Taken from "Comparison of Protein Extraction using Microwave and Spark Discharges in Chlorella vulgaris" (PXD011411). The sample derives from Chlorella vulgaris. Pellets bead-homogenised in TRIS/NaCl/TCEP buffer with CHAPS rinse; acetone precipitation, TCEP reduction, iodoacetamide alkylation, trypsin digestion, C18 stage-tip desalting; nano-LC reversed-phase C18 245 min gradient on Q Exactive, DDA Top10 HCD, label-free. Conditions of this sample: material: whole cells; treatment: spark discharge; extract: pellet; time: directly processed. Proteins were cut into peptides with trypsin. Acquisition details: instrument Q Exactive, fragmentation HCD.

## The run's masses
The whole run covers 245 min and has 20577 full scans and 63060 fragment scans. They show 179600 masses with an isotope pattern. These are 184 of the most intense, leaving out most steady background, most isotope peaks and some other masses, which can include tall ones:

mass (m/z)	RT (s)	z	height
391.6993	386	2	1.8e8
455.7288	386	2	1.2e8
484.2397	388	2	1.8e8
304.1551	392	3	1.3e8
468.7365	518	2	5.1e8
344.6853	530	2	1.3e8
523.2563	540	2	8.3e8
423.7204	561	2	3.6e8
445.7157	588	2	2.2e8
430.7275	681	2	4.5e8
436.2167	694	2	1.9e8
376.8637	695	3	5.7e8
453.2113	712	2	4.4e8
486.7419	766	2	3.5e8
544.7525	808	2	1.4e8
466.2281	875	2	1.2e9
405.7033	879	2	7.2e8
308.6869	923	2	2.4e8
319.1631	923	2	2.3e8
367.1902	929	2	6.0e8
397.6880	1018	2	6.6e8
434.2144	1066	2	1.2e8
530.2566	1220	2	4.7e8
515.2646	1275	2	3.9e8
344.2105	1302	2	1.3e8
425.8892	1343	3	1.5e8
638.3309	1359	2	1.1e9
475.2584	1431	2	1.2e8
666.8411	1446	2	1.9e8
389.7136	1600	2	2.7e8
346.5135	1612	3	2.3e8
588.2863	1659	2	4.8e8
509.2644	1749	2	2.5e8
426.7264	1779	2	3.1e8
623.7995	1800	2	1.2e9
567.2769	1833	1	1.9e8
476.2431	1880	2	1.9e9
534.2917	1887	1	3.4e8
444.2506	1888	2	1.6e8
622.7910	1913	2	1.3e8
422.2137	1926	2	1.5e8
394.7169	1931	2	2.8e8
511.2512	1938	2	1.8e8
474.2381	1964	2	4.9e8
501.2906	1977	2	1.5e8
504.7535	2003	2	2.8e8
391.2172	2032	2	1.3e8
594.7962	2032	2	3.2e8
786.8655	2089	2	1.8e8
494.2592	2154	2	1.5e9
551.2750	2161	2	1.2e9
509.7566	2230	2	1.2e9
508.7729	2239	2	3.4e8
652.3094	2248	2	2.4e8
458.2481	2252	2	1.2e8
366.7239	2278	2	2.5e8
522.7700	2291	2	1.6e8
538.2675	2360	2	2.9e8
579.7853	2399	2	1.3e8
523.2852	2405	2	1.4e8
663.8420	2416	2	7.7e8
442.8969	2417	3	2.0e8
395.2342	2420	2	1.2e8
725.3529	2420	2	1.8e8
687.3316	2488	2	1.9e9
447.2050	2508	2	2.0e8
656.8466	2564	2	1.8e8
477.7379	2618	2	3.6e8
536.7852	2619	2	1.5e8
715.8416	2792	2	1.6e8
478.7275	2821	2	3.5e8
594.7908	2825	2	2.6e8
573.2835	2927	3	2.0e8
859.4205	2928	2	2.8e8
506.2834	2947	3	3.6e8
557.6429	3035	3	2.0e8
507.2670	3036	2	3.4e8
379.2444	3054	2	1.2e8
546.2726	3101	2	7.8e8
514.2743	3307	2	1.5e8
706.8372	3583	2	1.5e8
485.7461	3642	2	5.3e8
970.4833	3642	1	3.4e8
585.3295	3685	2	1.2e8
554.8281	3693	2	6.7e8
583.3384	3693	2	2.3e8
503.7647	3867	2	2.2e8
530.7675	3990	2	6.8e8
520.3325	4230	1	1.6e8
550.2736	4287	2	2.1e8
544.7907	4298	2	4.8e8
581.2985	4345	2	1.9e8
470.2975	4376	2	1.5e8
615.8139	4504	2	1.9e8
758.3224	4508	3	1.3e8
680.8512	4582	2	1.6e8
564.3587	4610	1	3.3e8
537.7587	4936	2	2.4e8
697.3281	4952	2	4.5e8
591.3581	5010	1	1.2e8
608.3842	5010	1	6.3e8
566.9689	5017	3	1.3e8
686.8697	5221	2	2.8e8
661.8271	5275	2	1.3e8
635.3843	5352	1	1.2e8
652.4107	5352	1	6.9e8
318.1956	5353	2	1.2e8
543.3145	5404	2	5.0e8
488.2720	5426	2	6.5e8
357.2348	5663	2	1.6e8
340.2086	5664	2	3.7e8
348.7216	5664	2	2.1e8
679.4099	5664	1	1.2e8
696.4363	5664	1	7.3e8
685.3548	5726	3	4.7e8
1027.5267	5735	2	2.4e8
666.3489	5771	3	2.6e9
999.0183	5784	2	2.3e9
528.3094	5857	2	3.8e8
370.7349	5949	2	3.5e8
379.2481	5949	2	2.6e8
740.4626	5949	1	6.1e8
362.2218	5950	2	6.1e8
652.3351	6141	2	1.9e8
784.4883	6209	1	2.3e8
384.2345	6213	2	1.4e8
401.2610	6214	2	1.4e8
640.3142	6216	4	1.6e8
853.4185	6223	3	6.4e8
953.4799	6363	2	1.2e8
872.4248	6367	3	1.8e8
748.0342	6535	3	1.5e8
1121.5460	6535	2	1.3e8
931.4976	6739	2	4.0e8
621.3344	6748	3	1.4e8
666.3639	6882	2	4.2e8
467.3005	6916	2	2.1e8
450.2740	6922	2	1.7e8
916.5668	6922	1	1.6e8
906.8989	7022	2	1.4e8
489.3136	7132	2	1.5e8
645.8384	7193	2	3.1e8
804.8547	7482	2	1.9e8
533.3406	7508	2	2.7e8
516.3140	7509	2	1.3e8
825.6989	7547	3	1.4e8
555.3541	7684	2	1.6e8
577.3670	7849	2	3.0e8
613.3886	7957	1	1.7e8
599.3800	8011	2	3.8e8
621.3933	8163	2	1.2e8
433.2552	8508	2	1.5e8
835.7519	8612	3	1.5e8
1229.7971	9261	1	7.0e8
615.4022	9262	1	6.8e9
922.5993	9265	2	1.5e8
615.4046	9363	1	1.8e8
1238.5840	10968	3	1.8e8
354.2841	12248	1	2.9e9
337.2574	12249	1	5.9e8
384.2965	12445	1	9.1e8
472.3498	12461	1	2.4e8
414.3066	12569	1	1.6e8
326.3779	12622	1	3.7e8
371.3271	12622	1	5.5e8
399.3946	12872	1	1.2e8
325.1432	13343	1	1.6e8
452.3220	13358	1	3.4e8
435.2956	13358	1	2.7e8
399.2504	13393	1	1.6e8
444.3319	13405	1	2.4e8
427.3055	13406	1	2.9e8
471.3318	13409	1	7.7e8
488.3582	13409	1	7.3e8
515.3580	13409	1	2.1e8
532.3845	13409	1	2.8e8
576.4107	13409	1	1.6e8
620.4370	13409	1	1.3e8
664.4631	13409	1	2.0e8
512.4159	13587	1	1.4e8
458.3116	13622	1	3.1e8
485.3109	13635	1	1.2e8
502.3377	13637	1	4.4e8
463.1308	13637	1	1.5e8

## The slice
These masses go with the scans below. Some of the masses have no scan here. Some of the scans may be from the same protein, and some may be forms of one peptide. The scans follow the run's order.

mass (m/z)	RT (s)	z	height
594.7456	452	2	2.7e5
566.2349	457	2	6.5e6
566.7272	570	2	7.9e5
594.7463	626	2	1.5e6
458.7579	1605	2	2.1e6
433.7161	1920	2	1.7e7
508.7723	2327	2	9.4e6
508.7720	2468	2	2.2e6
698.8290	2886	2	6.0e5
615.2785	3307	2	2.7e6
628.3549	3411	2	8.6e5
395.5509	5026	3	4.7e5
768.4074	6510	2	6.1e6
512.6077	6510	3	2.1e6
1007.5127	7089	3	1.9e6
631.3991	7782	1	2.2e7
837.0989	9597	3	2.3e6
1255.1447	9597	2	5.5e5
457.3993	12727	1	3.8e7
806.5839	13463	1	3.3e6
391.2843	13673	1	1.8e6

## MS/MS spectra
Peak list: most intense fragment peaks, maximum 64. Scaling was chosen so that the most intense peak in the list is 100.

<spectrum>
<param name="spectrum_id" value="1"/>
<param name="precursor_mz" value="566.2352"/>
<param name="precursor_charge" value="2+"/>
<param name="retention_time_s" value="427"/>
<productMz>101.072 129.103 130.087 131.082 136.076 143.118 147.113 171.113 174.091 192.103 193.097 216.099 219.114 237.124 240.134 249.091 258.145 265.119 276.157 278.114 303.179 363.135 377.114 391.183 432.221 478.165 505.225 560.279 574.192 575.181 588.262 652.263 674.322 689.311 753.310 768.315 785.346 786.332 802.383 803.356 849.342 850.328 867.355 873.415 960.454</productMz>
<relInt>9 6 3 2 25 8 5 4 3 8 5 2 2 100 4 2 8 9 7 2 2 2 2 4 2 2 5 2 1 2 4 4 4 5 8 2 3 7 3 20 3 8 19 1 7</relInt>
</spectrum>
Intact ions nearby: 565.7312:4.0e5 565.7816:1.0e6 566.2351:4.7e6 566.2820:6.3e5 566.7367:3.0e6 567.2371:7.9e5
Suggested sequence: TYNTM[Oxidation]NDEK (prob. 0.99)
Source protein: Uncharacterized protein (D9Q98_003391, A0A9D4YZD9)
Ions assigned: 237.12 = a2; 136.08 = Imm-Y; 803.36 = y7-CH4SO; 867.36 = y7; 265.12 = b2; 258.15 = y2-H2O; 850.33 = y7-NH3; 753.31 = y6; 276.16 = y2; 129.10 = y1-H2O; 689.31 = y6-CH4SO; 147.11 = y1; 505.23 = y4; 588.26 = y5-CH4SO; 652.26 = y5; 391.18 = y3; 130.09 = y1-NH3; 849.34 = y7-H2O; 278.11 = internal YN; 216.10 = internal NT; 478.17 = internal TM[Oxidation]ND; 249.09 = internal TM[Oxidation]; 377.11 = internal M[Oxidation]ND; 363.14 = internal NTM[Oxidation]

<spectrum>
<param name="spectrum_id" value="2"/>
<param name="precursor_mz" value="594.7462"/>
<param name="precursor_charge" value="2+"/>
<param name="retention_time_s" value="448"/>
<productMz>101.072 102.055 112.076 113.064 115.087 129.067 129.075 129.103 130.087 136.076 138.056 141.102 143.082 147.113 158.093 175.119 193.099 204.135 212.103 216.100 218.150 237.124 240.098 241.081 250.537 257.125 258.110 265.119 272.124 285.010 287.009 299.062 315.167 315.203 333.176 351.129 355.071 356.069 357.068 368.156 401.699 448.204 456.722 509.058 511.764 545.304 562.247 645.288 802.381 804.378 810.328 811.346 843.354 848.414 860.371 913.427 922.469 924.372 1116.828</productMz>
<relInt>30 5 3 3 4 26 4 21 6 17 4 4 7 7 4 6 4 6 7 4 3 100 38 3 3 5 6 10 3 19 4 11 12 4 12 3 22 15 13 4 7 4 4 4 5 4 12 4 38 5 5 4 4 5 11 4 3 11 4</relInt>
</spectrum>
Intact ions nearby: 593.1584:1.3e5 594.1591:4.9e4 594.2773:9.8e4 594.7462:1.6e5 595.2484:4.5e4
Against scan 1, this peptide measures about 57.02 Da heavier. Recurring here: scan 1's b2 and y1. Shifted by that mass: that scan's y2 to 333.18, y3 to 448.20, y4 to 562.25, y6 to 810.33, y7 to 924.37.
Suggested sequence: TYNTM[Oxidation]NDE[Carbamidomethyl]K (prob. 0.75)
Source protein: Uncharacterized protein (D9Q98_003391, A0A9D4YZD9), if the peptide is right
Ions assigned: 237.12 = a2; 129.10 = y1-H2O; 136.08 = Imm-Y; 333.18 = y2; 315.17 = y2-H2O; 562.25 = y4; 924.37 = y7; 860.37 = y7-CH4SO; 265.12 = b2; 147.11 = y1; 130.09 = y1-NH3; 810.33 = y6; 448.20 = y3; 645.29 = y5-CH4SO

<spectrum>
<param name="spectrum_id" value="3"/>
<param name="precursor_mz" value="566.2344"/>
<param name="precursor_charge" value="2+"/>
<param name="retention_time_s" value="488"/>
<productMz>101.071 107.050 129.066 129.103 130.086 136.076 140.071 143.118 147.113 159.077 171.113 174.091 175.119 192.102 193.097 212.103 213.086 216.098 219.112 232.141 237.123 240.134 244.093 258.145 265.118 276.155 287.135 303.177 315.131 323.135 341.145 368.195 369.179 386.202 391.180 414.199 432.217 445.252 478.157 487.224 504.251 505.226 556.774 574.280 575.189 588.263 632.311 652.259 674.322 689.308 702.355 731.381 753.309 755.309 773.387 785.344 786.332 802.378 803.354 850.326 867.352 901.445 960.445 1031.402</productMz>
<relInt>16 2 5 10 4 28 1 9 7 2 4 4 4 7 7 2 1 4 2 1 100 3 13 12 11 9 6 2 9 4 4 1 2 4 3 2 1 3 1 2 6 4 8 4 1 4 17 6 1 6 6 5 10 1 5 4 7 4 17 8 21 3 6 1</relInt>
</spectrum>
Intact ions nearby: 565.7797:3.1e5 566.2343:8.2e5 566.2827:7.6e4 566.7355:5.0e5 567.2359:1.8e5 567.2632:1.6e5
Same precursor as scan 1. Recurring here: that scan's b2, y1, y2, y3, y4, y5, y6 and y7.
Suggested sequence: TYNTM[Oxidation]NDEK (prob. 0.99)
Source protein: Uncharacterized protein (D9Q98_003391, A0A9D4YZD9)
Ions assigned: 237.12 = a2; 136.08 = Imm-Y; 867.35 = y7; 803.35 = y7-CH4SO; 258.15 = y2-H2O; 265.12 = b2; 129.10 = y1-H2O; 753.31 = y6; 276.16 = y2; 850.33 = y7-NH3; 147.11 = y1; 652.26 = y5; 689.31 = y6-CH4SO; 216.10 = internal NT; 505.23 = y4; 588.26 = y5-CH4SO; 130.09 = y1-NH3; 391.18 = y3; 478.16 = internal TM[Oxidation]ND

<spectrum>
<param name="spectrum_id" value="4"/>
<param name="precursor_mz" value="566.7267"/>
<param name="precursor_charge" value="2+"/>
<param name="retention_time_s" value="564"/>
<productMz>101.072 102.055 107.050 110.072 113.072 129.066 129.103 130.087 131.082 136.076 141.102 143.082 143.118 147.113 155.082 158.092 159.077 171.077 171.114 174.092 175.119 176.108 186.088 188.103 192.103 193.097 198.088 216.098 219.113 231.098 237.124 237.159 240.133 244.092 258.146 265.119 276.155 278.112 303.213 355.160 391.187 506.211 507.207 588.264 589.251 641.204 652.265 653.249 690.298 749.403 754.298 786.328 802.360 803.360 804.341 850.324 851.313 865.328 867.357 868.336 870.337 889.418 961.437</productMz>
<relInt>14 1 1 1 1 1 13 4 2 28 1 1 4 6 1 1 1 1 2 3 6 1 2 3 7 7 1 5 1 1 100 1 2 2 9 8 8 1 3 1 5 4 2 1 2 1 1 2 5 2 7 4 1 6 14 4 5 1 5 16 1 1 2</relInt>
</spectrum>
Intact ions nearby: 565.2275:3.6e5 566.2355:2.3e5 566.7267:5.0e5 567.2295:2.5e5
Relative to scan 1, this peptide measures about 0.98 Da heavier. Shared peaks include scan 1's b2, y1, y2 and y3. Moved by the same mass: that scan's y4 to 506.21, y5 to 653.25, y6 to 754.30, y7 to 868.34.
Suggested sequence: TYNTM[Oxidation]N[Deamidated]DEK (prob. 0.99)
Source protein: Uncharacterized protein (D9Q98_003391, A0A9D4YZD9)
Ions assigned: 237.12 = a2; 136.08 = Imm-Y; 868.34 = y7; 804.34 = y7-CH4SO; 129.10 = y1-H2O; 258.15 = y2-H2O; 276.16 = y2; 265.12 = b2; 754.30 = y6; 147.11 = y1; 391.19 = y3; 216.10 = internal NT; 690.30 = y6-CH4SO; 851.31 = y7-NH3; 506.21 = y4; 850.32 = y7-H2O; 130.09 = y1-NH3; 188.10 = internal NT-CO; 507.21 = y8-H2O 2+; 589.25 = y5-CH4SO; 653.25 = y5; 198.09 = internal NT-H2O; 102.06 = Imm-E; 278.11 = internal YN

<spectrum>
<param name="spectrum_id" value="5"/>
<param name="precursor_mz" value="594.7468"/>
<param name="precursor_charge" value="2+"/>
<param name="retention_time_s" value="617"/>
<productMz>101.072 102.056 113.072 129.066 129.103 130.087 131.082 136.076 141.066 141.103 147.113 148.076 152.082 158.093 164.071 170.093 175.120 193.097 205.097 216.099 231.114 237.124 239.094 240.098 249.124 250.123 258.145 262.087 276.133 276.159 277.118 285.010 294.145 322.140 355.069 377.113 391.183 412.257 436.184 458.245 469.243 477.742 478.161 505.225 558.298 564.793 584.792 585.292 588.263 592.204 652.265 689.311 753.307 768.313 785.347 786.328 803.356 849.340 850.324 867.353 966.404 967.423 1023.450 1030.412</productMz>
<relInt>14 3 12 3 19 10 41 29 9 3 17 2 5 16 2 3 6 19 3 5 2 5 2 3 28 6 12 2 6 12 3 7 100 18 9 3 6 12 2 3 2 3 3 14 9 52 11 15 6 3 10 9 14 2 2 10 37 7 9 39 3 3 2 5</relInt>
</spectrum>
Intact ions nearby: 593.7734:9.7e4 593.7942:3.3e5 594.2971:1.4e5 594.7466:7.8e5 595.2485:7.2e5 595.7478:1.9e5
Against scan 1, this peptide measures about 57.02 Da heavier. Shared peaks include scan 1's y1, y2, y3, y4, y5, y6 and y7. Shifted by that mass: scan 1's b2 to 322.14.
Suggested sequence: [Carbamidomethyl]-TYNTM[Oxidation]NDEK (prob. 0.75)
Source protein: Uncharacterized protein (D9Q98_003391, A0A9D4YZD9), if the peptide is right
Ions assigned: 294.15 = a2; 131.08 = a1; 867.35 = y7; 803.36 = y7-CH4SO; 136.08 = Imm-Y; 129.10 = y1-H2O; 322.14 = b2; 147.11 = y1; 753.31 = y6; 505.23 = y4; 258.15 = y2-H2O; 276.16 = y2; 652.27 = y5; 130.09 = y1-NH3; 850.32 = y7-NH3; 689.31 = y6-CH4SO; 849.34 = y7-H2O; 588.26 = y5-CH4SO; 391.18 = y3; 1030.41 = y8; 216.10 = internal NT; 377.11 = internal M[Oxidation]ND; 478.16 = internal TM[Oxidation]ND; 102.06 = Imm-E; 436.18 = b3; 262.09 = internal M[Oxidation]N

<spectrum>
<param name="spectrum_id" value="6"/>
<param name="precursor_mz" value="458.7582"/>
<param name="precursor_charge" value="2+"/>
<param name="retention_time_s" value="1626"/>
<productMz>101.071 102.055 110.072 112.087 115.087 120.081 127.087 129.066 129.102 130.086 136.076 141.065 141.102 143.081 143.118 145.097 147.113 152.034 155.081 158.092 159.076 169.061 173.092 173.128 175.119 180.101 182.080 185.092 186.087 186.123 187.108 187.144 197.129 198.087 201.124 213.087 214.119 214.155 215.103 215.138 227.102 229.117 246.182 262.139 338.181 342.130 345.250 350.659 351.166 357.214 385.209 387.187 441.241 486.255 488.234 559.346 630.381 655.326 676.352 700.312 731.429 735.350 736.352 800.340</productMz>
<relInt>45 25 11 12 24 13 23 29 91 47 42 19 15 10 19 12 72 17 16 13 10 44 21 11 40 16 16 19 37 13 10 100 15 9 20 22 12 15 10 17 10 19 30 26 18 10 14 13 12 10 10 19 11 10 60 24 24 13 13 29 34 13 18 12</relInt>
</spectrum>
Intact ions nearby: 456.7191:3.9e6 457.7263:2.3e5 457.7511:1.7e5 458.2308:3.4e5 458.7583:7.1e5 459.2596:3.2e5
Suggested sequence: GQTAVDVVK (prob. 0.90)
Source protein: STI1/HOP DP domain-containing protein (D9Q98_000335, A0A9D4Z1J1)
Ions assigned: 129.10 = y1-H2O; 147.11 = y1; 130.09 = y1-NH3; 101.07 = Imm-Q; 169.06 = b2-NH3; 186.09 = b2; 731.43 = y7; 246.18 = y2; 559.35 = y5; 630.38 = y6; 387.19 = internal TAVD; 345.25 = y3; 158.09 = a2; 357.21 = y7-H2O 2+; 385.21 = internal AVDV

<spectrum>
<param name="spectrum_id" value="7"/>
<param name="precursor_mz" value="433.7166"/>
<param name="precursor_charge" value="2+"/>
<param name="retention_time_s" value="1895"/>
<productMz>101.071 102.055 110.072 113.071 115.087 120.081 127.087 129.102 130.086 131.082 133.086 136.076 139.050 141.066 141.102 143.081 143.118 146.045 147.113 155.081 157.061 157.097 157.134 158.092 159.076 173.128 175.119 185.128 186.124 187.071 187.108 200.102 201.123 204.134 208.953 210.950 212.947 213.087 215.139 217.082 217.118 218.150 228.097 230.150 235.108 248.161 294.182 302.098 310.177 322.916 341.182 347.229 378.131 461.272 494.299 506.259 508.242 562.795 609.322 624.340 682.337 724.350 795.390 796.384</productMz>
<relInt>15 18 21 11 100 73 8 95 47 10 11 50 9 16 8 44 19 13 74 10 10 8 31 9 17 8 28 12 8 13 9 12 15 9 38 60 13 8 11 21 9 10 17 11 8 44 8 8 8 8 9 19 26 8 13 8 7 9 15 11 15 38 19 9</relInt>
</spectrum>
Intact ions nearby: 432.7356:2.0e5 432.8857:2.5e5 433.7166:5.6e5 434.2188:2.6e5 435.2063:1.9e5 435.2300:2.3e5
Suggested sequence: AADDFVTK (prob. 0.99)
Source protein: Uncharacterized protein (D9Q98_003391, A0A9D4YZD9)
Ions assigned: 115.09 = a2; 129.10 = y1-H2O; 147.11 = y1; 120.08 = Imm-F; 130.09 = y1-NH3; 248.16 = y2; 143.08 = b2; 724.35 = y6; 378.13 = internal DDF; 347.23 = y3; 795.39 = y7; 609.32 = y5; 494.30 = y4; 230.15 = y2-H2O; 302.10 = internal ADD

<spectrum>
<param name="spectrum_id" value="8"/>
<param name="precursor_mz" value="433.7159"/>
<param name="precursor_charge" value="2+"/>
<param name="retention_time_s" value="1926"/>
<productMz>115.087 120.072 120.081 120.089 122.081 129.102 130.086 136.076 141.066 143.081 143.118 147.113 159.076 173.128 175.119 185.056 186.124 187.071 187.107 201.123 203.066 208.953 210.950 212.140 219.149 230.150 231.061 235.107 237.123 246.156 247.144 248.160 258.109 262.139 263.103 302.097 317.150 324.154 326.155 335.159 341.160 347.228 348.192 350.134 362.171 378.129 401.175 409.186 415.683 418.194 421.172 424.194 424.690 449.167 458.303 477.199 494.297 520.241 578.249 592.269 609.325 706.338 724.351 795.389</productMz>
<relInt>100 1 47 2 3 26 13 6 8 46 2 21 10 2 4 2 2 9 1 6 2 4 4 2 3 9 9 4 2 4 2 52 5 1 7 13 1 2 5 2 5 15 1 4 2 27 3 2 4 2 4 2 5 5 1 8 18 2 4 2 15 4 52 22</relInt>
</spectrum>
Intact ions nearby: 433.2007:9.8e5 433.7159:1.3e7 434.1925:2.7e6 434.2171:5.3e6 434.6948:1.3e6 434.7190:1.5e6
Same precursor as scan 7. Recurring here: that scan's b2, y1, y2, y3, y4, y5, y6 and y7.
Suggested sequence: AADDFVTK (prob. 0.99)
Source protein: Uncharacterized protein (D9Q98_003391, A0A9D4YZD9)
Ions assigned: 115.09 = a2; 724.35 = y6; 248.16 = y2; 120.08 = Imm-F; 143.08 = b2; 378.13 = internal DDF; 129.10 = y1-H2O; 795.39 = y7; 147.11 = y1; 494.30 = y4; 609.33 = y5; 347.23 = y3; 130.09 = y1-NH3; 302.10 = internal ADD; 159.08 = internal AD-CO; 230.15 = y2-H2O; 187.07 = internal AD; 231.06 = internal DD; 477.20 = internal DDFV; 263.10 = internal DF; 201.12 = internal VT; 449.17 = internal ADDF; 258.11 = b3; 235.11 = internal DF-CO; 706.34 = y6-H2O; 219.15 = internal FV-CO; 247.14 = internal FV; 362.17 = internal DFV; 173.13 = internal VT-CO; 203.07 = internal DD-CO; 348.19 = internal FVT

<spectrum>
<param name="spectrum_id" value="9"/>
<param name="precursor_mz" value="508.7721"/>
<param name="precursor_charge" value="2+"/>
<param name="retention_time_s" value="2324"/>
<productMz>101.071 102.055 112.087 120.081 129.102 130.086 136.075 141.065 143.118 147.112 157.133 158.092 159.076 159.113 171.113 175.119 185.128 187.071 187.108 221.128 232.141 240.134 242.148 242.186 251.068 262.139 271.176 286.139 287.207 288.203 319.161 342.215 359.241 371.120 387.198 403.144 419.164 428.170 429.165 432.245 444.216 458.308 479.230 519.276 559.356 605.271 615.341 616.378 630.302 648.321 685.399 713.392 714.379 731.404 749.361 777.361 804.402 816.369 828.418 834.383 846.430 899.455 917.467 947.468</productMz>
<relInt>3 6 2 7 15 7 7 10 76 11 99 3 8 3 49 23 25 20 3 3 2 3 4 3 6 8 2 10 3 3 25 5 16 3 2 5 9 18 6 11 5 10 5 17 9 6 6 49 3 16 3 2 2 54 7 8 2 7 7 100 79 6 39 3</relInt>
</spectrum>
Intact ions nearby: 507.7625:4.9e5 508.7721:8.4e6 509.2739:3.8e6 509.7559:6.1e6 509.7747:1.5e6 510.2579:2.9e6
Suggested sequence: VADDGTVAIR (prob. 0.99)
Source protein: Uncharacterized protein (D9Q98_003391, A0A9D4YZD9)
Ions assigned: 846.43 = y8; 143.12 = a2; 731.40 = y7; 616.38 = y6; 171.11 = b2; 917.47 = y9; 175.12 = y1; 187.07 = internal AD; 359.24 = y3; 141.07 = internal GT-H2O; 458.31 = y4; 286.14 = b3; 559.36 = y5; 159.08 = internal GT; 828.42 = y8-H2O; 899.46 = y9-H2O; 342.22 = y3-NH3; 288.20 = y2; 158.09 = y1-NH3; 714.38 = y7-NH3; 713.39 = y7-H2O; 271.18 = y2-NH3; 112.09 = Imm-R-NH3
Probably co-isolated: ALGEESLGDK, 2+, precursor 509.76. Ions: 147.11 = y1; 185.13 = b2; 242.15 = b3; 262.14 = y2; 319.16 = y3; 432.25 = y4; 519.28 = y5; 648.32 = y6; 777.36 = y7; 834.38 = y8; 947.47 = y9

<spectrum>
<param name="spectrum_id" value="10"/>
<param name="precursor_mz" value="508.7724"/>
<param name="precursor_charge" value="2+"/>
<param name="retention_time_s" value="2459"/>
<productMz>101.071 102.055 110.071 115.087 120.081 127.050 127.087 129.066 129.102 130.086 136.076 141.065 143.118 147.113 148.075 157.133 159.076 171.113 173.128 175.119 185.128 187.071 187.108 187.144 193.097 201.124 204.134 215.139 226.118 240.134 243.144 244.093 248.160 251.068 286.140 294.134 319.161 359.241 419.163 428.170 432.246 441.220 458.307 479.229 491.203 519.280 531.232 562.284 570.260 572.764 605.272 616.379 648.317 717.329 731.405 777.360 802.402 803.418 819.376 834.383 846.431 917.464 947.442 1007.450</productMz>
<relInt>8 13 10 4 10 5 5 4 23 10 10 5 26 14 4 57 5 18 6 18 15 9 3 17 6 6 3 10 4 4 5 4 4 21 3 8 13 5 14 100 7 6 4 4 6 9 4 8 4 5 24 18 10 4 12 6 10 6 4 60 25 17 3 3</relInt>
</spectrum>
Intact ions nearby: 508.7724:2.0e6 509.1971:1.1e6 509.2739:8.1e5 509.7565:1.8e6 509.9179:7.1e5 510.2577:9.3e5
Same precursor as scan 9, but 2 min later. Shared peaks include that scan's b3, y1, y3, y4, y6, y7, y8 and y9.
Suggested sequence: VADDGTVAIR (prob. 0.99)
Source protein: Uncharacterized protein (D9Q98_003391, A0A9D4YZD9)
Ions assigned: 143.12 = a2; 846.43 = y8; 171.11 = b2; 175.12 = y1; 616.38 = y6; 917.46 = y9; 731.41 = y7; 359.24 = y3; 458.31 = y4; 286.14 = b3
Probably co-isolated: ALGEESLGDK, 2+, precursor 509.76. Ions: 147.11 = y1; 185.13 = b2; 319.16 = y3; 432.25 = y4; 519.28 = y5; 648.32 = y6; 777.36 = y7; 834.38 = y8

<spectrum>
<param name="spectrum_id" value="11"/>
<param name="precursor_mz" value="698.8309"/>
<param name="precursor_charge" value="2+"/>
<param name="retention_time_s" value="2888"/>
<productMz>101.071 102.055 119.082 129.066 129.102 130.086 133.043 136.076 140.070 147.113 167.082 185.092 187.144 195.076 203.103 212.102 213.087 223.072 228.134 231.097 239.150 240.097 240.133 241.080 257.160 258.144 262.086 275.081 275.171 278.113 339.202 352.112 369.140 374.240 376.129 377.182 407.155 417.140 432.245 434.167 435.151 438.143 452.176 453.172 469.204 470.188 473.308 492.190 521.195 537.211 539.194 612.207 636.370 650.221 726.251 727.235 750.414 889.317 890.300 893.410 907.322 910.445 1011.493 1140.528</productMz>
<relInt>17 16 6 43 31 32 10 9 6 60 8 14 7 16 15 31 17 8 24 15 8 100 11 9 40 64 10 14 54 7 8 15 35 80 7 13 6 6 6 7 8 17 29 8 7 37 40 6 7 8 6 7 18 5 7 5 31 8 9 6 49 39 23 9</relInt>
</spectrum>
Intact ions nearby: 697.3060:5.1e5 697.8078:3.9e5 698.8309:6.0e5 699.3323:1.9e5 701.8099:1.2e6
Suggested sequence: QQETC[Carbamidomethyl]NYVVQK (prob. 0.99)
Source protein: Uncharacterized protein (D9Q98_003391, A0A9D4YZD9)
Ions assigned: 240.10 = b2-NH3; 374.24 = y3; 258.14 = y2-NH3; 147.11 = y1; 275.17 = y2; 907.32 = b7-NH3; 257.16 = y2-H2O; 473.31 = y4; 910.45 = y7; 470.19 = b4-NH3; 369.14 = b3-NH3; 130.09 = y1-NH3; 129.10 = y1-H2O; 750.41 = y6; 228.13 = internal VQ; 1011.49 = y8; 636.37 = y5; 438.14 = internal C[Carbamidomethyl]NY; 213.09 = internal ET-H2O; 101.07 = a1; 102.06 = Imm-E; 203.10 = internal ET-CO; 231.10 = internal ET; 275.08 = internal C[Carbamidomethyl]N; 377.18 = internal NYV; 262.09 = internal TC[Carbamidomethyl]; 133.04 = Imm-C(cam); 1140.53 = y9; 136.08 = Imm-Y; 537.21 = internal C[Carbamidomethyl]NYV; 278.11 = internal NY; 376.13 = internal TC[Carbamidomethyl]N; 469.20 = b4-H2O; 539.19 = internal TC[Carbamidomethyl]NY; 893.41 = y7-NH3

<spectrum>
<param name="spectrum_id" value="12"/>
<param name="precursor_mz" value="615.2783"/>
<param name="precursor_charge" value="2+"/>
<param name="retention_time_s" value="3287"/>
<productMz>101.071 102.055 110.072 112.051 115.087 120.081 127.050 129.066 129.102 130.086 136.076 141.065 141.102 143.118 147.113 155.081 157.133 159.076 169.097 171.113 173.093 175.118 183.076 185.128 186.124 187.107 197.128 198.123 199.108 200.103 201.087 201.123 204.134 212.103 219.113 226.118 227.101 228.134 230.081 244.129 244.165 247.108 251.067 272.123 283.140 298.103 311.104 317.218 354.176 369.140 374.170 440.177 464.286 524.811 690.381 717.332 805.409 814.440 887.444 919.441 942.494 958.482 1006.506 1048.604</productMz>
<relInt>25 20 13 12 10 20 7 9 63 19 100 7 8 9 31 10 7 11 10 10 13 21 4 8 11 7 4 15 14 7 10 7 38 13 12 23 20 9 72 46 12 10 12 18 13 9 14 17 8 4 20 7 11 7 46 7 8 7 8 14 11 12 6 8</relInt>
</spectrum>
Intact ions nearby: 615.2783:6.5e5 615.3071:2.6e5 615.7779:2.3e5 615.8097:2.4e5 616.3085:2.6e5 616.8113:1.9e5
Suggested sequence: YM[Oxidation]NDPEFLGK (prob. 0.99)
Source protein: STI1/HOP DP domain-containing protein (D9Q98_000335, A0A9D4Z1J1)
Ions assigned: 136.08 = Imm-Y; 129.10 = y1-H2O; 690.38 = y6; 204.13 = y2; 147.11 = y1; 374.17 = internal PEF; 102.06 = Imm-E; 120.08 = Imm-F; 130.09 = y1-NH3; 317.22 = y3; 311.10 = b2; 464.29 = y4; 186.12 = y2-H2O; 247.11 = b2-CH4SO; 805.41 = y7; 187.11 = y2-NH3

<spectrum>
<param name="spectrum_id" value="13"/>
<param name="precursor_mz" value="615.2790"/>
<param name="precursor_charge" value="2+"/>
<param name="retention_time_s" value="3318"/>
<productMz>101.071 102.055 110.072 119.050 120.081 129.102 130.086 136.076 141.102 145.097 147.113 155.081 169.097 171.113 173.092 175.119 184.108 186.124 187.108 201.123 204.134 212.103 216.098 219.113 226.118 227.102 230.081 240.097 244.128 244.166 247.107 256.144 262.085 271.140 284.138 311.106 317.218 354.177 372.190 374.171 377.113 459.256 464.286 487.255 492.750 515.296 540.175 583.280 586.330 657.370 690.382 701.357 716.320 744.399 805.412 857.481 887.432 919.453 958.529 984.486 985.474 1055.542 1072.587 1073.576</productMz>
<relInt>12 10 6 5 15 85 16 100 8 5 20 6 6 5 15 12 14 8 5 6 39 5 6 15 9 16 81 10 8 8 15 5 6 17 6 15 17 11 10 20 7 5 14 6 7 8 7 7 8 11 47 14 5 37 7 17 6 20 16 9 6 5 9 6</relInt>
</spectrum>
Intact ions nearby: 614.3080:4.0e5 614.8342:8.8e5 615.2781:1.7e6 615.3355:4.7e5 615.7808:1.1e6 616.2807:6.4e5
Same precursor as scan 12. The peaks in common include scan 12's b2, y1, y2, y3, y4, y6 and y7.
Suggested sequence: YM[Oxidation]NDPEFLGK (prob. 0.99)
Source protein: STI1/HOP DP domain-containing protein (D9Q98_000335, A0A9D4Z1J1)
Ions assigned: 136.08 = Imm-Y; 129.10 = y1-H2O; 690.38 = y6; 204.13 = y2; 147.11 = y1; 919.45 = y8; 374.17 = internal PEF; 317.22 = y3; 130.09 = y1-NH3; 120.08 = Imm-F; 311.11 = b2; 247.11 = b2-CH4SO; 464.29 = y4; 102.06 = Imm-E; 186.12 = y2-H2O; 805.41 = y7; 583.28 = parent-CH4SO 2+; 540.18 = b4; 377.11 = internal M[Oxidation]ND; 487.26 = internal PEFL; 187.11 = y2-NH3

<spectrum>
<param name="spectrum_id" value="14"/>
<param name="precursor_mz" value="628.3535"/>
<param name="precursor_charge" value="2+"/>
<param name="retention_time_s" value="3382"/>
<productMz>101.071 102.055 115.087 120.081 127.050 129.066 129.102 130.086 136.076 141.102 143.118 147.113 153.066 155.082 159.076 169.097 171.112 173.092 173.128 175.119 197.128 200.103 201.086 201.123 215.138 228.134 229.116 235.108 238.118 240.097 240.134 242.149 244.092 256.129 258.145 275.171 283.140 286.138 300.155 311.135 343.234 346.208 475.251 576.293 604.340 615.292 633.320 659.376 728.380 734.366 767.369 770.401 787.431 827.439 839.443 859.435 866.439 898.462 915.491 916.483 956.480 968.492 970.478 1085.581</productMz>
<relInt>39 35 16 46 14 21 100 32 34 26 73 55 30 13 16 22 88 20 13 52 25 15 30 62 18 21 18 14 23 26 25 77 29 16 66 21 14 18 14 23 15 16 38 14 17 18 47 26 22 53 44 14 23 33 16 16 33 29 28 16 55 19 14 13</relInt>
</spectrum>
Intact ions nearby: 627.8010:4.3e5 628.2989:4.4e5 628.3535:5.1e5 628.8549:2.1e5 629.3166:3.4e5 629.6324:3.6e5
Suggested sequence: VAAVQQALEQAK (prob. 0.98)
Source protein: STI1/HOP DP domain-containing protein (D9Q98_000335, A0A9D4Z1J1)
Ions assigned: 129.10 = y1-H2O; 171.11 = b2; 242.15 = b3; 143.12 = a2; 201.12 = y2-NH3; 147.11 = y1; 101.07 = Imm-Q; 475.25 = y4; 102.06 = Imm-E; 130.09 = y1-NH3; 898.46 = y8-NH3; 915.49 = y8; 659.38 = y6; 787.43 = y7; 346.21 = y3; 770.40 = y7-NH3

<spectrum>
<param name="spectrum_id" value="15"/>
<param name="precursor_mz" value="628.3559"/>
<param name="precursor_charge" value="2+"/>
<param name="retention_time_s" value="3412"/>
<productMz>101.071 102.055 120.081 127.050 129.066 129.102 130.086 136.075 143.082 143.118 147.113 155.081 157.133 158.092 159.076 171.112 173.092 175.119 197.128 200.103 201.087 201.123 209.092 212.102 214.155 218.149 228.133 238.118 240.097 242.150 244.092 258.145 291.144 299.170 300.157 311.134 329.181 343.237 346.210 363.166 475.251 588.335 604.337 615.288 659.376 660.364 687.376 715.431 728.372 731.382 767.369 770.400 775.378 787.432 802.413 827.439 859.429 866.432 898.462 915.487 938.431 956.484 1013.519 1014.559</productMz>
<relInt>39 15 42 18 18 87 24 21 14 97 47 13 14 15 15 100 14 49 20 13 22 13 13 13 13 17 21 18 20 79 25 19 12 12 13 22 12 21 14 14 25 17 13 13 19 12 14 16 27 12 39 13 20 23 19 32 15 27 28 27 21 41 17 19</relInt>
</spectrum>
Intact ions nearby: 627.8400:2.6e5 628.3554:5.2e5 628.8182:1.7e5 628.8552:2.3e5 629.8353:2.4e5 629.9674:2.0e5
Same precursor as scan 14. The peaks in common include scan 14's b2, b3, y1, y3, y4, y6, y7 and y8.
Suggested sequence: VAAVQQALEQAK (prob. 0.99)
Source protein: STI1/HOP DP domain-containing protein (D9Q98_000335, A0A9D4Z1J1)
Ions assigned: 171.11 = b2; 143.12 = a2; 129.10 = y1-H2O; 242.15 = b3; 147.11 = y1; 101.07 = Imm-Q; 898.46 = y8-NH3; 915.49 = y8; 475.25 = y4; 130.09 = y1-NH3; 787.43 = y7; 659.38 = y6; 1014.56 = y9; 218.15 = y2; 588.34 = y5; 102.06 = Imm-E; 346.21 = y3; 201.12 = y2-NH3; 770.40 = y7-NH3; 214.16 = a3; 329.18 = y3-NH3; 299.17 = internal AVQ

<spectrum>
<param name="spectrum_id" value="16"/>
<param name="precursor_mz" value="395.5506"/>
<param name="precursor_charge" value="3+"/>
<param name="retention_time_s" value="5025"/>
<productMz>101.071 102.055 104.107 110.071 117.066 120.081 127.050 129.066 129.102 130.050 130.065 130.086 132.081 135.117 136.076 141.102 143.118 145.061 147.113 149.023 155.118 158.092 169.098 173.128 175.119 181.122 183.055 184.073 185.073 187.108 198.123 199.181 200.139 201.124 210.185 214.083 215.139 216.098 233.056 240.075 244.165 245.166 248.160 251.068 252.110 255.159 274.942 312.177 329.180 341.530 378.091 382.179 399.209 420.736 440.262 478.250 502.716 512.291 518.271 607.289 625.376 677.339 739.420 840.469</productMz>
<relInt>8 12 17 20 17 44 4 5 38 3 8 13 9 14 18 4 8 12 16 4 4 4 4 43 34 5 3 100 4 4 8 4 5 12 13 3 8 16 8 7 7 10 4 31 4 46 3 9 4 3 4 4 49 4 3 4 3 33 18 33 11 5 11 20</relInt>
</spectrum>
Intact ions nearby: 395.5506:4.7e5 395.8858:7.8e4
Suggested sequence: GSSITNLLSHR (prob. 0.99)
Source protein: Uncharacterized protein (D9Q98_003391, A0A9D4YZD9)
Ions assigned: 399.21 = y3; 175.12 = y1; 512.29 = y4; 840.47 = y7; 110.07 = Imm-H; 117.07 = a2; 145.06 = b2; 739.42 = y6; 625.38 = y5; 312.18 = y2; 420.74 = y7 2+; 158.09 = y1-NH3; 329.18 = internal ITN; 382.18 = y3-NH3; 127.05 = b2-H2O; 214.08 = b3-H2O

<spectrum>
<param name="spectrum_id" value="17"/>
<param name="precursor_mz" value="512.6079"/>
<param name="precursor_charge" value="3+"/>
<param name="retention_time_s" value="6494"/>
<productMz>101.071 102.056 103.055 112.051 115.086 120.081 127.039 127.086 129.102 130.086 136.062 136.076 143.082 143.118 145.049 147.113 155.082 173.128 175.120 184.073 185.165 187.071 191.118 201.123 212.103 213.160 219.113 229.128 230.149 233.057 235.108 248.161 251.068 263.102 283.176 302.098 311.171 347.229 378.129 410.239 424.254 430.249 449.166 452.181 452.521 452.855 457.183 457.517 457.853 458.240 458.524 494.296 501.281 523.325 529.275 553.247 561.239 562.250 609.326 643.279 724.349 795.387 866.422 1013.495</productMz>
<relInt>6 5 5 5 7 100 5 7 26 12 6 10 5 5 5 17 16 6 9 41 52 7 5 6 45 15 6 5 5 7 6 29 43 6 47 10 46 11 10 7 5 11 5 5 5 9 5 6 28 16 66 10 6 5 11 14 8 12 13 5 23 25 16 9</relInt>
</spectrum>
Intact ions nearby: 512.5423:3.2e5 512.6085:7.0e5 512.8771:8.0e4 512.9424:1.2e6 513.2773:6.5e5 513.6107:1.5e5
Relative to scan 7, this peptide measures about 669.38 Da heavier. The peaks in common include scan 7's y1, y2, y3, y4, y5, y6 and y7.
Suggested sequence: VLPGGVFAADDFVTK (prob. 0.99)
Source protein: Uncharacterized protein (D9Q98_003391, A0A9D4YZD9)
Ions assigned: 120.08 = Imm-F; 185.17 = a2; 311.17 = internal PGGV; 212.10 = internal PGG; 248.16 = y2; 129.10 = y1-H2O; 795.39 = y7; 724.35 = y6; 147.11 = y1; 866.42 = y8; 458.24 = internal PGGVF; 213.16 = b2; 609.33 = y5; 130.09 = y1-NH3; 529.28 = internal PGGVFA; 347.23 = y3; 378.13 = internal DDF; 302.10 = internal ADD; 494.30 = y4; 1013.50 = y9; 523.33 = b6; 424.25 = b5; 449.17 = internal ADDF; 230.15 = y2-H2O

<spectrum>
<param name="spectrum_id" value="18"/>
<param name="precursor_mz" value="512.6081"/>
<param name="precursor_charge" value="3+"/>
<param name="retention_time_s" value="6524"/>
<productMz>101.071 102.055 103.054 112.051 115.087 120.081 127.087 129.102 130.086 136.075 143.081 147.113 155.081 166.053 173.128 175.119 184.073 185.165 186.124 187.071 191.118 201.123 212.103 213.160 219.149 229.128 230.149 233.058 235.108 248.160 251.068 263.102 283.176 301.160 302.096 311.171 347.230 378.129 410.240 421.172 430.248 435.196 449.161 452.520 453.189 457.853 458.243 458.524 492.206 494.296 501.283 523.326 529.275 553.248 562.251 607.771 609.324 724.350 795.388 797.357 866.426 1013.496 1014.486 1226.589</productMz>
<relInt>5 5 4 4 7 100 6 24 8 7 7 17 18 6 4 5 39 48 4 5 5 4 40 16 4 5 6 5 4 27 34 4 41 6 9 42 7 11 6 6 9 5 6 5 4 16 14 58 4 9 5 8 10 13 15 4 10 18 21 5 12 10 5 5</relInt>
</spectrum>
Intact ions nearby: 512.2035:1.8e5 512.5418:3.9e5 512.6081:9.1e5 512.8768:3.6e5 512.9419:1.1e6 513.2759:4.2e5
The same precursor as scan 17. Recurring here: that scan's y2, y3, y4, y5, y6, y7, y8 and y9.
Suggested sequence: VLPGGVFAADDFVTK (prob. 0.99)
Source protein: Uncharacterized protein (D9Q98_003391, A0A9D4YZD9)
Ions assigned: 120.08 = Imm-F; 185.17 = a2; 311.17 = internal PGGV; 212.10 = internal PGG; 248.16 = y2; 129.10 = y1-H2O; 795.39 = y7; 724.35 = y6; 147.11 = y1; 213.16 = b2; 866.43 = y8; 378.13 = internal DDF; 1013.50 = y9; 529.28 = internal PGGVFA; 609.32 = y5; 494.30 = y4; 302.10 = internal ADD; 130.09 = y1-NH3; 523.33 = b6; 347.23 = y3; 230.15 = y2-H2O

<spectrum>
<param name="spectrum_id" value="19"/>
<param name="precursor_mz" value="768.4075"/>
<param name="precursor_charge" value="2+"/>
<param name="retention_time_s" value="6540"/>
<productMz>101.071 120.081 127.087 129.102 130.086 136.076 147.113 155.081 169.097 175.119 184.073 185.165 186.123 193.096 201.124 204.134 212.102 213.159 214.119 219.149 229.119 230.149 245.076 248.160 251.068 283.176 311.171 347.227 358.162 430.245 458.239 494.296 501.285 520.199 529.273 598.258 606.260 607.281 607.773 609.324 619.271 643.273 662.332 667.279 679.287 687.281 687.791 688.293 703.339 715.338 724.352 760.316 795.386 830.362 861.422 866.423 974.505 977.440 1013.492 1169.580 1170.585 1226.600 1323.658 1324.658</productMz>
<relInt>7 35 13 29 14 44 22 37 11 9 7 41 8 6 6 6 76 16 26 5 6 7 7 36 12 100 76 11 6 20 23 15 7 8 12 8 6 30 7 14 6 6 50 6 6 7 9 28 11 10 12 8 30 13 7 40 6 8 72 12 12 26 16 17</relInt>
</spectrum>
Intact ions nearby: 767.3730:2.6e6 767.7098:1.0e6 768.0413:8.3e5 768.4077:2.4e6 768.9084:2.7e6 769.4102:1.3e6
Same neutral mass as scan 17, in a different charge state. Shared peaks include that scan's y2, y3, y4, y5, y6, y7, y8 and y9.
Suggested sequence: VLPGGVFAADDFVTK (prob. 0.99)
Source protein: Uncharacterized protein (D9Q98_003391, A0A9D4YZD9)
Ions assigned: 311.17 = internal PGGV; 212.10 = internal PGG; 1013.49 = y9; 662.33 = y13 2+; 185.17 = a2; 866.42 = y8; 248.16 = y2; 120.08 = Imm-F; 795.39 = y7; 129.10 = y1-H2O; 214.12 = internal GGV; 1226.60 = y12; 458.24 = internal PGGVF; 147.11 = y1; 1324.66 = y13 13C; 1323.66 = y13; 213.16 = b2; 494.30 = y4; 130.09 = y1-NH3; 609.32 = y5; 529.27 = internal PGGVFA; 724.35 = y6; 1169.58 = y11; 1170.59 = y11 13C; 347.23 = y3; 230.15 = y2-H2O

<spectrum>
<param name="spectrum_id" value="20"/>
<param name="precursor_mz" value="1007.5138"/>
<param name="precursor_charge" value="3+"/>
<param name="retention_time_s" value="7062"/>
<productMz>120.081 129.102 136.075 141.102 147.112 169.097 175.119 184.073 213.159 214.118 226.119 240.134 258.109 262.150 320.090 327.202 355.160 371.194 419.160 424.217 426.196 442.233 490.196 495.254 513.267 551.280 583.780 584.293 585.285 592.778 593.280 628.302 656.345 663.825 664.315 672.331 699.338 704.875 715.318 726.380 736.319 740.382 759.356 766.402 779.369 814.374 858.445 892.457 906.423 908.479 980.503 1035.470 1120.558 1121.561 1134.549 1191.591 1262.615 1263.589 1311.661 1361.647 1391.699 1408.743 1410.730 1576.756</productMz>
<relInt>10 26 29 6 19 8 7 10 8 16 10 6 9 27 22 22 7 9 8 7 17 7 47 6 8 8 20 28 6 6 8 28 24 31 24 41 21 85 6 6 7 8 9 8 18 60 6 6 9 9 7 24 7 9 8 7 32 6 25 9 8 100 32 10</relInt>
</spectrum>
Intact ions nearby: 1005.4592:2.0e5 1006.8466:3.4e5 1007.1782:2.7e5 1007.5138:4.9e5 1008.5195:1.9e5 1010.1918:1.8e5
Suggested sequence: M[Oxidation]GDVAPAGVPTTAAAAAAAPPQEVNNILDAAK selected as M+2 (prob. 0.90)
Source protein: STI1/HOP DP domain-containing protein (D9Q98_000335, A0A9D4Z1J1)
Ions assigned: 1408.74 = y13; 704.88 = y13 2+; 814.37 = b9; 490.20 = b5; 129.10 = y1-H2O; 656.35 = y12 2+; 320.09 = b3; 147.11 = y1; 426.20 = b5-CH4SO; 214.12 = internal AAA; 226.12 = internal PAG; 371.19 = internal PTTA; 1121.56 = b13-CH4SO 13C; 258.11 = internal DAA; 551.28 = internal PPQEV; 419.16 = b4; 513.27 = internal PTTAAA; 1191.59 = b14-CH4SO; 355.16 = b4-CH4SO; 1120.56 = b13-CH4SO; 240.13 = internal APA

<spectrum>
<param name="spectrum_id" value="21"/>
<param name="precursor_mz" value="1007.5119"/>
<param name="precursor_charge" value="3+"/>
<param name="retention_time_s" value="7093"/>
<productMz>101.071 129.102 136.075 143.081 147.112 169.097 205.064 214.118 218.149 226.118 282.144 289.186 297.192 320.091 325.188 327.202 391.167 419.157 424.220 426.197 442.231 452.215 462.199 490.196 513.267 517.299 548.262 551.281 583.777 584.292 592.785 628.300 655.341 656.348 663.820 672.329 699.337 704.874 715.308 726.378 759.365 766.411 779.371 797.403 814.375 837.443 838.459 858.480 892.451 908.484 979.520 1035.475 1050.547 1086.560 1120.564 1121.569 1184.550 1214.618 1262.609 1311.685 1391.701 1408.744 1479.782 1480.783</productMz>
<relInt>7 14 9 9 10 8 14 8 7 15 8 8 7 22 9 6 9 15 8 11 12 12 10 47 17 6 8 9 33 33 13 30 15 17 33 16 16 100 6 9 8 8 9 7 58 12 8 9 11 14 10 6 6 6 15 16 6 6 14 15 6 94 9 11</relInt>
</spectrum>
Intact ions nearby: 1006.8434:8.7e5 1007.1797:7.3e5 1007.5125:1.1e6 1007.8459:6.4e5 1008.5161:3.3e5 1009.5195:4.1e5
Suggested sequence: M[Oxidation]GDVAPAGVPTTAAAAAAAPPQEVNNILDAAK selected as M+2 (prob. 0.99)
Source protein: STI1/HOP DP domain-containing protein (D9Q98_000335, A0A9D4Z1J1)
Ions assigned: 704.87 = y13 2+; 1408.74 = y13; 814.38 = b9; 490.20 = b5; 320.09 = b3; 513.27 = internal PTTAAA; 656.35 = y12 2+; 1121.57 = b13-CH4SO 13C; 226.12 = internal PQ; 1311.69 = y12; 419.16 = b4; 1120.56 = b13-CH4SO; 205.06 = b2; 129.10 = y1-H2O; 452.22 = internal PPQE; 442.23 = internal PTTAA; 426.20 = b5-CH4SO; 1480.78 = y14 13C; 462.20 = a5; 147.11 = y1; 1479.78 = y14; 551.28 = internal PPQEV; 143.08 = internal AA; 325.19 = internal PAGV; 391.17 = a4; 214.12 = internal VN; 289.19 = y3; 169.10 = internal AP; 218.15 = y2; 101.07 = Imm-Q; 715.31 = b8; 1184.55 = b13; 517.30 = y5; 1391.70 = y13-NH3

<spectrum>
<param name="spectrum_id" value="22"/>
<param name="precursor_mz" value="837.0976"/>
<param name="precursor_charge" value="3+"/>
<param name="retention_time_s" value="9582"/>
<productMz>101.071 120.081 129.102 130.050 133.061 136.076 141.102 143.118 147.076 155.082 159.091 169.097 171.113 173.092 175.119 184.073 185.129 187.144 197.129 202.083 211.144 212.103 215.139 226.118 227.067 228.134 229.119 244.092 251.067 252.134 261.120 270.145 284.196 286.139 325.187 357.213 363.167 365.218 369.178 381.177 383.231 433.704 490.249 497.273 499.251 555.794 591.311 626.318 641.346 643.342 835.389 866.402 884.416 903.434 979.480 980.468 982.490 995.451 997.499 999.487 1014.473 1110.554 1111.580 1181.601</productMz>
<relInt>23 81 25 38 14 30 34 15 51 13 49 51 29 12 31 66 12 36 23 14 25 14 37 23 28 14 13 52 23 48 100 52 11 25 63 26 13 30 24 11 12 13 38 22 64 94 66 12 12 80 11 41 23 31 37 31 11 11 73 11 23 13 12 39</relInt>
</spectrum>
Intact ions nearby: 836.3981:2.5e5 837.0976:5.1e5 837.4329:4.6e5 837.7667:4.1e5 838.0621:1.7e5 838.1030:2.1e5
Suggested sequence: NPLNQDTTLLAVLDGTAEPATINQ (prob. 0.90)
Source protein: STI1/HOP DP domain-containing protein (D9Q98_000335, A0A9D4Z1J1)
Ions assigned: 261.12 = y2; 643.34 = y6; 997.50 = b9; 325.19 = b3; 244.09 = y2-NH3; 270.15 = internal PAT; 147.08 = y1; 252.13 = internal PAT-H2O; 866.40 = b8-H2O; 130.05 = y1-NH3; 979.48 = b9-H2O; 980.47 = b9-NH3; 286.14 = internal LDG; 369.18 = internal AEPA; 101.07 = Imm-Q; 884.42 = b8; 497.27 = internal PATIN; 212.10 = b2; 626.32 = y6-NH3; 383.23 = internal PATI; 284.20 = internal LAV

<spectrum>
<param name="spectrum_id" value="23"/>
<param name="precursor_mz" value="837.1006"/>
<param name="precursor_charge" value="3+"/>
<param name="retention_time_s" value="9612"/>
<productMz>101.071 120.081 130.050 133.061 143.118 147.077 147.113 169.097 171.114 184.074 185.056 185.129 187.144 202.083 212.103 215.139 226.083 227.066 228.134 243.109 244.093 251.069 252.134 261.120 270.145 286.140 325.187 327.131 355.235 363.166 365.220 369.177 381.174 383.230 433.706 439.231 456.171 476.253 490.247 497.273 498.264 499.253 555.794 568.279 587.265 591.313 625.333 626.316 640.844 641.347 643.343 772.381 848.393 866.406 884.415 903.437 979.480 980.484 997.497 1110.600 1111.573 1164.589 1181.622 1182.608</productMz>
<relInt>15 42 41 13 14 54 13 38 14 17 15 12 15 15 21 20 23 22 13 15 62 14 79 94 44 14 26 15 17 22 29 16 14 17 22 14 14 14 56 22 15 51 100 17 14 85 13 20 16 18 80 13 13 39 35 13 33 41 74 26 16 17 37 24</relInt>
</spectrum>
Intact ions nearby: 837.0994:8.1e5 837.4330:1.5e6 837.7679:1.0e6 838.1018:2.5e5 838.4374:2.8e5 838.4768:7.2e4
The same precursor as scan 22. Recurring here: that scan's b2, b3, b8, b9, y1, y2 and y6.
Suggested sequence: NPLNQDTTLLAVLDGTAEPATINQ (prob. 0.90)
Source protein: STI1/HOP DP domain-containing protein (D9Q98_000335, A0A9D4Z1J1)
Ions assigned: 261.12 = y2; 643.34 = y6; 252.13 = internal PAT-H2O; 997.50 = b9; 244.09 = y2-NH3; 147.08 = y1; 270.15 = internal PAT; 130.05 = y1-NH3; 866.41 = b8-H2O; 1181.62 = b11; 884.42 = b8; 979.48 = b9-H2O; 325.19 = b3; 497.27 = internal PATIN; 212.10 = b2; 626.32 = y6-NH3; 383.23 = internal PATI; 1164.59 = b11-NH3; 369.18 = internal AEPA; 101.07 = Imm-Q; 243.11 = y2-H2O; 439.23 = b4; 286.14 = internal LDG; 625.33 = y6-H2O; 772.38 = y7

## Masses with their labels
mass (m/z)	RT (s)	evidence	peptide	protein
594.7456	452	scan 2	TYNTM[Oxidation]NDE[Carbamidomethyl]K (uncertain)	Uncharacterized protein (A0A9D4YZD9), if the peptide is right
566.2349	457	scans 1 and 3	TYNTM[Oxidation]NDEK	Uncharacterized protein (A0A9D4YZD9)
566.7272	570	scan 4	TYNTM[Oxidation]N[Deamidated]DEK	Uncharacterized protein (A0A9D4YZD9)
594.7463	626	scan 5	[Carbamidomethyl]-TYNTM[Oxidation]NDEK (uncertain)	Uncharacterized protein (A0A9D4YZD9), if the peptide is right
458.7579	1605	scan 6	GQTAVDVVK	STI1/HOP DP domain-containing protein (A0A9D4Z1J1)
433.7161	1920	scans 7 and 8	AADDFVTK	Uncharacterized protein (A0A9D4YZD9)
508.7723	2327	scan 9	VADDGTVAIR	Uncharacterized protein (A0A9D4YZD9)
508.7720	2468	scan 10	VADDGTVAIR	Uncharacterized protein (A0A9D4YZD9)
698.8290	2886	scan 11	QQETC[Carbamidomethyl]NYVVQK	Uncharacterized protein (A0A9D4YZD9)
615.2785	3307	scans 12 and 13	YM[Oxidation]NDPEFLGK	STI1/HOP DP domain-containing protein (A0A9D4Z1J1)
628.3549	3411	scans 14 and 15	VAAVQQALEQAK	STI1/HOP DP domain-containing protein (A0A9D4Z1J1)
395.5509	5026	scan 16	GSSITNLLSHR	Uncharacterized protein (A0A9D4YZD9)
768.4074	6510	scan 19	VLPGGVFAADDFVTK	Uncharacterized protein (A0A9D4YZD9)
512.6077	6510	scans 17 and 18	VLPGGVFAADDFVTK	Uncharacterized protein (A0A9D4YZD9)
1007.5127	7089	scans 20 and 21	M[Oxidation]GDVAPAGVPTTAAAAAAAPPQEVNNILDAAK selected as M+2	STI1/HOP DP domain-containing protein (A0A9D4Z1J1)
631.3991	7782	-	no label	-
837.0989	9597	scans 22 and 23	NPLNQDTTLLAVLDGTAEPATINQ	STI1/HOP DP domain-containing protein (A0A9D4Z1J1)
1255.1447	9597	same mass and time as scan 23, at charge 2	NPLNQDTTLLAVLDGTAEPATINQ	STI1/HOP DP domain-containing protein (A0A9D4Z1J1)
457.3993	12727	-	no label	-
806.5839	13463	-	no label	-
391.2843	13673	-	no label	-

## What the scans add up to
- Scans 1, 3, 4, 7, 8, 9, 10, 11, 16, 17, 18 and 19: 6 peptides of Uncharacterized protein (D9Q98_003391, A0A9D4YZD9). These scans cover residues 22-32, 80-90, 155-178 and 183-192 of its 298 residues. Scans 2 and 5 may belong here too.
- Scans 6, 12, 13, 14, 15, 20, 21, 22 and 23: 5 peptides of STI1/HOP DP domain-containing protein (D9Q98_000335, A0A9D4Z1J1). These scans cover residues 47-58, 126-135, 140-171, 260-268 and 273-296 of its 296 residues.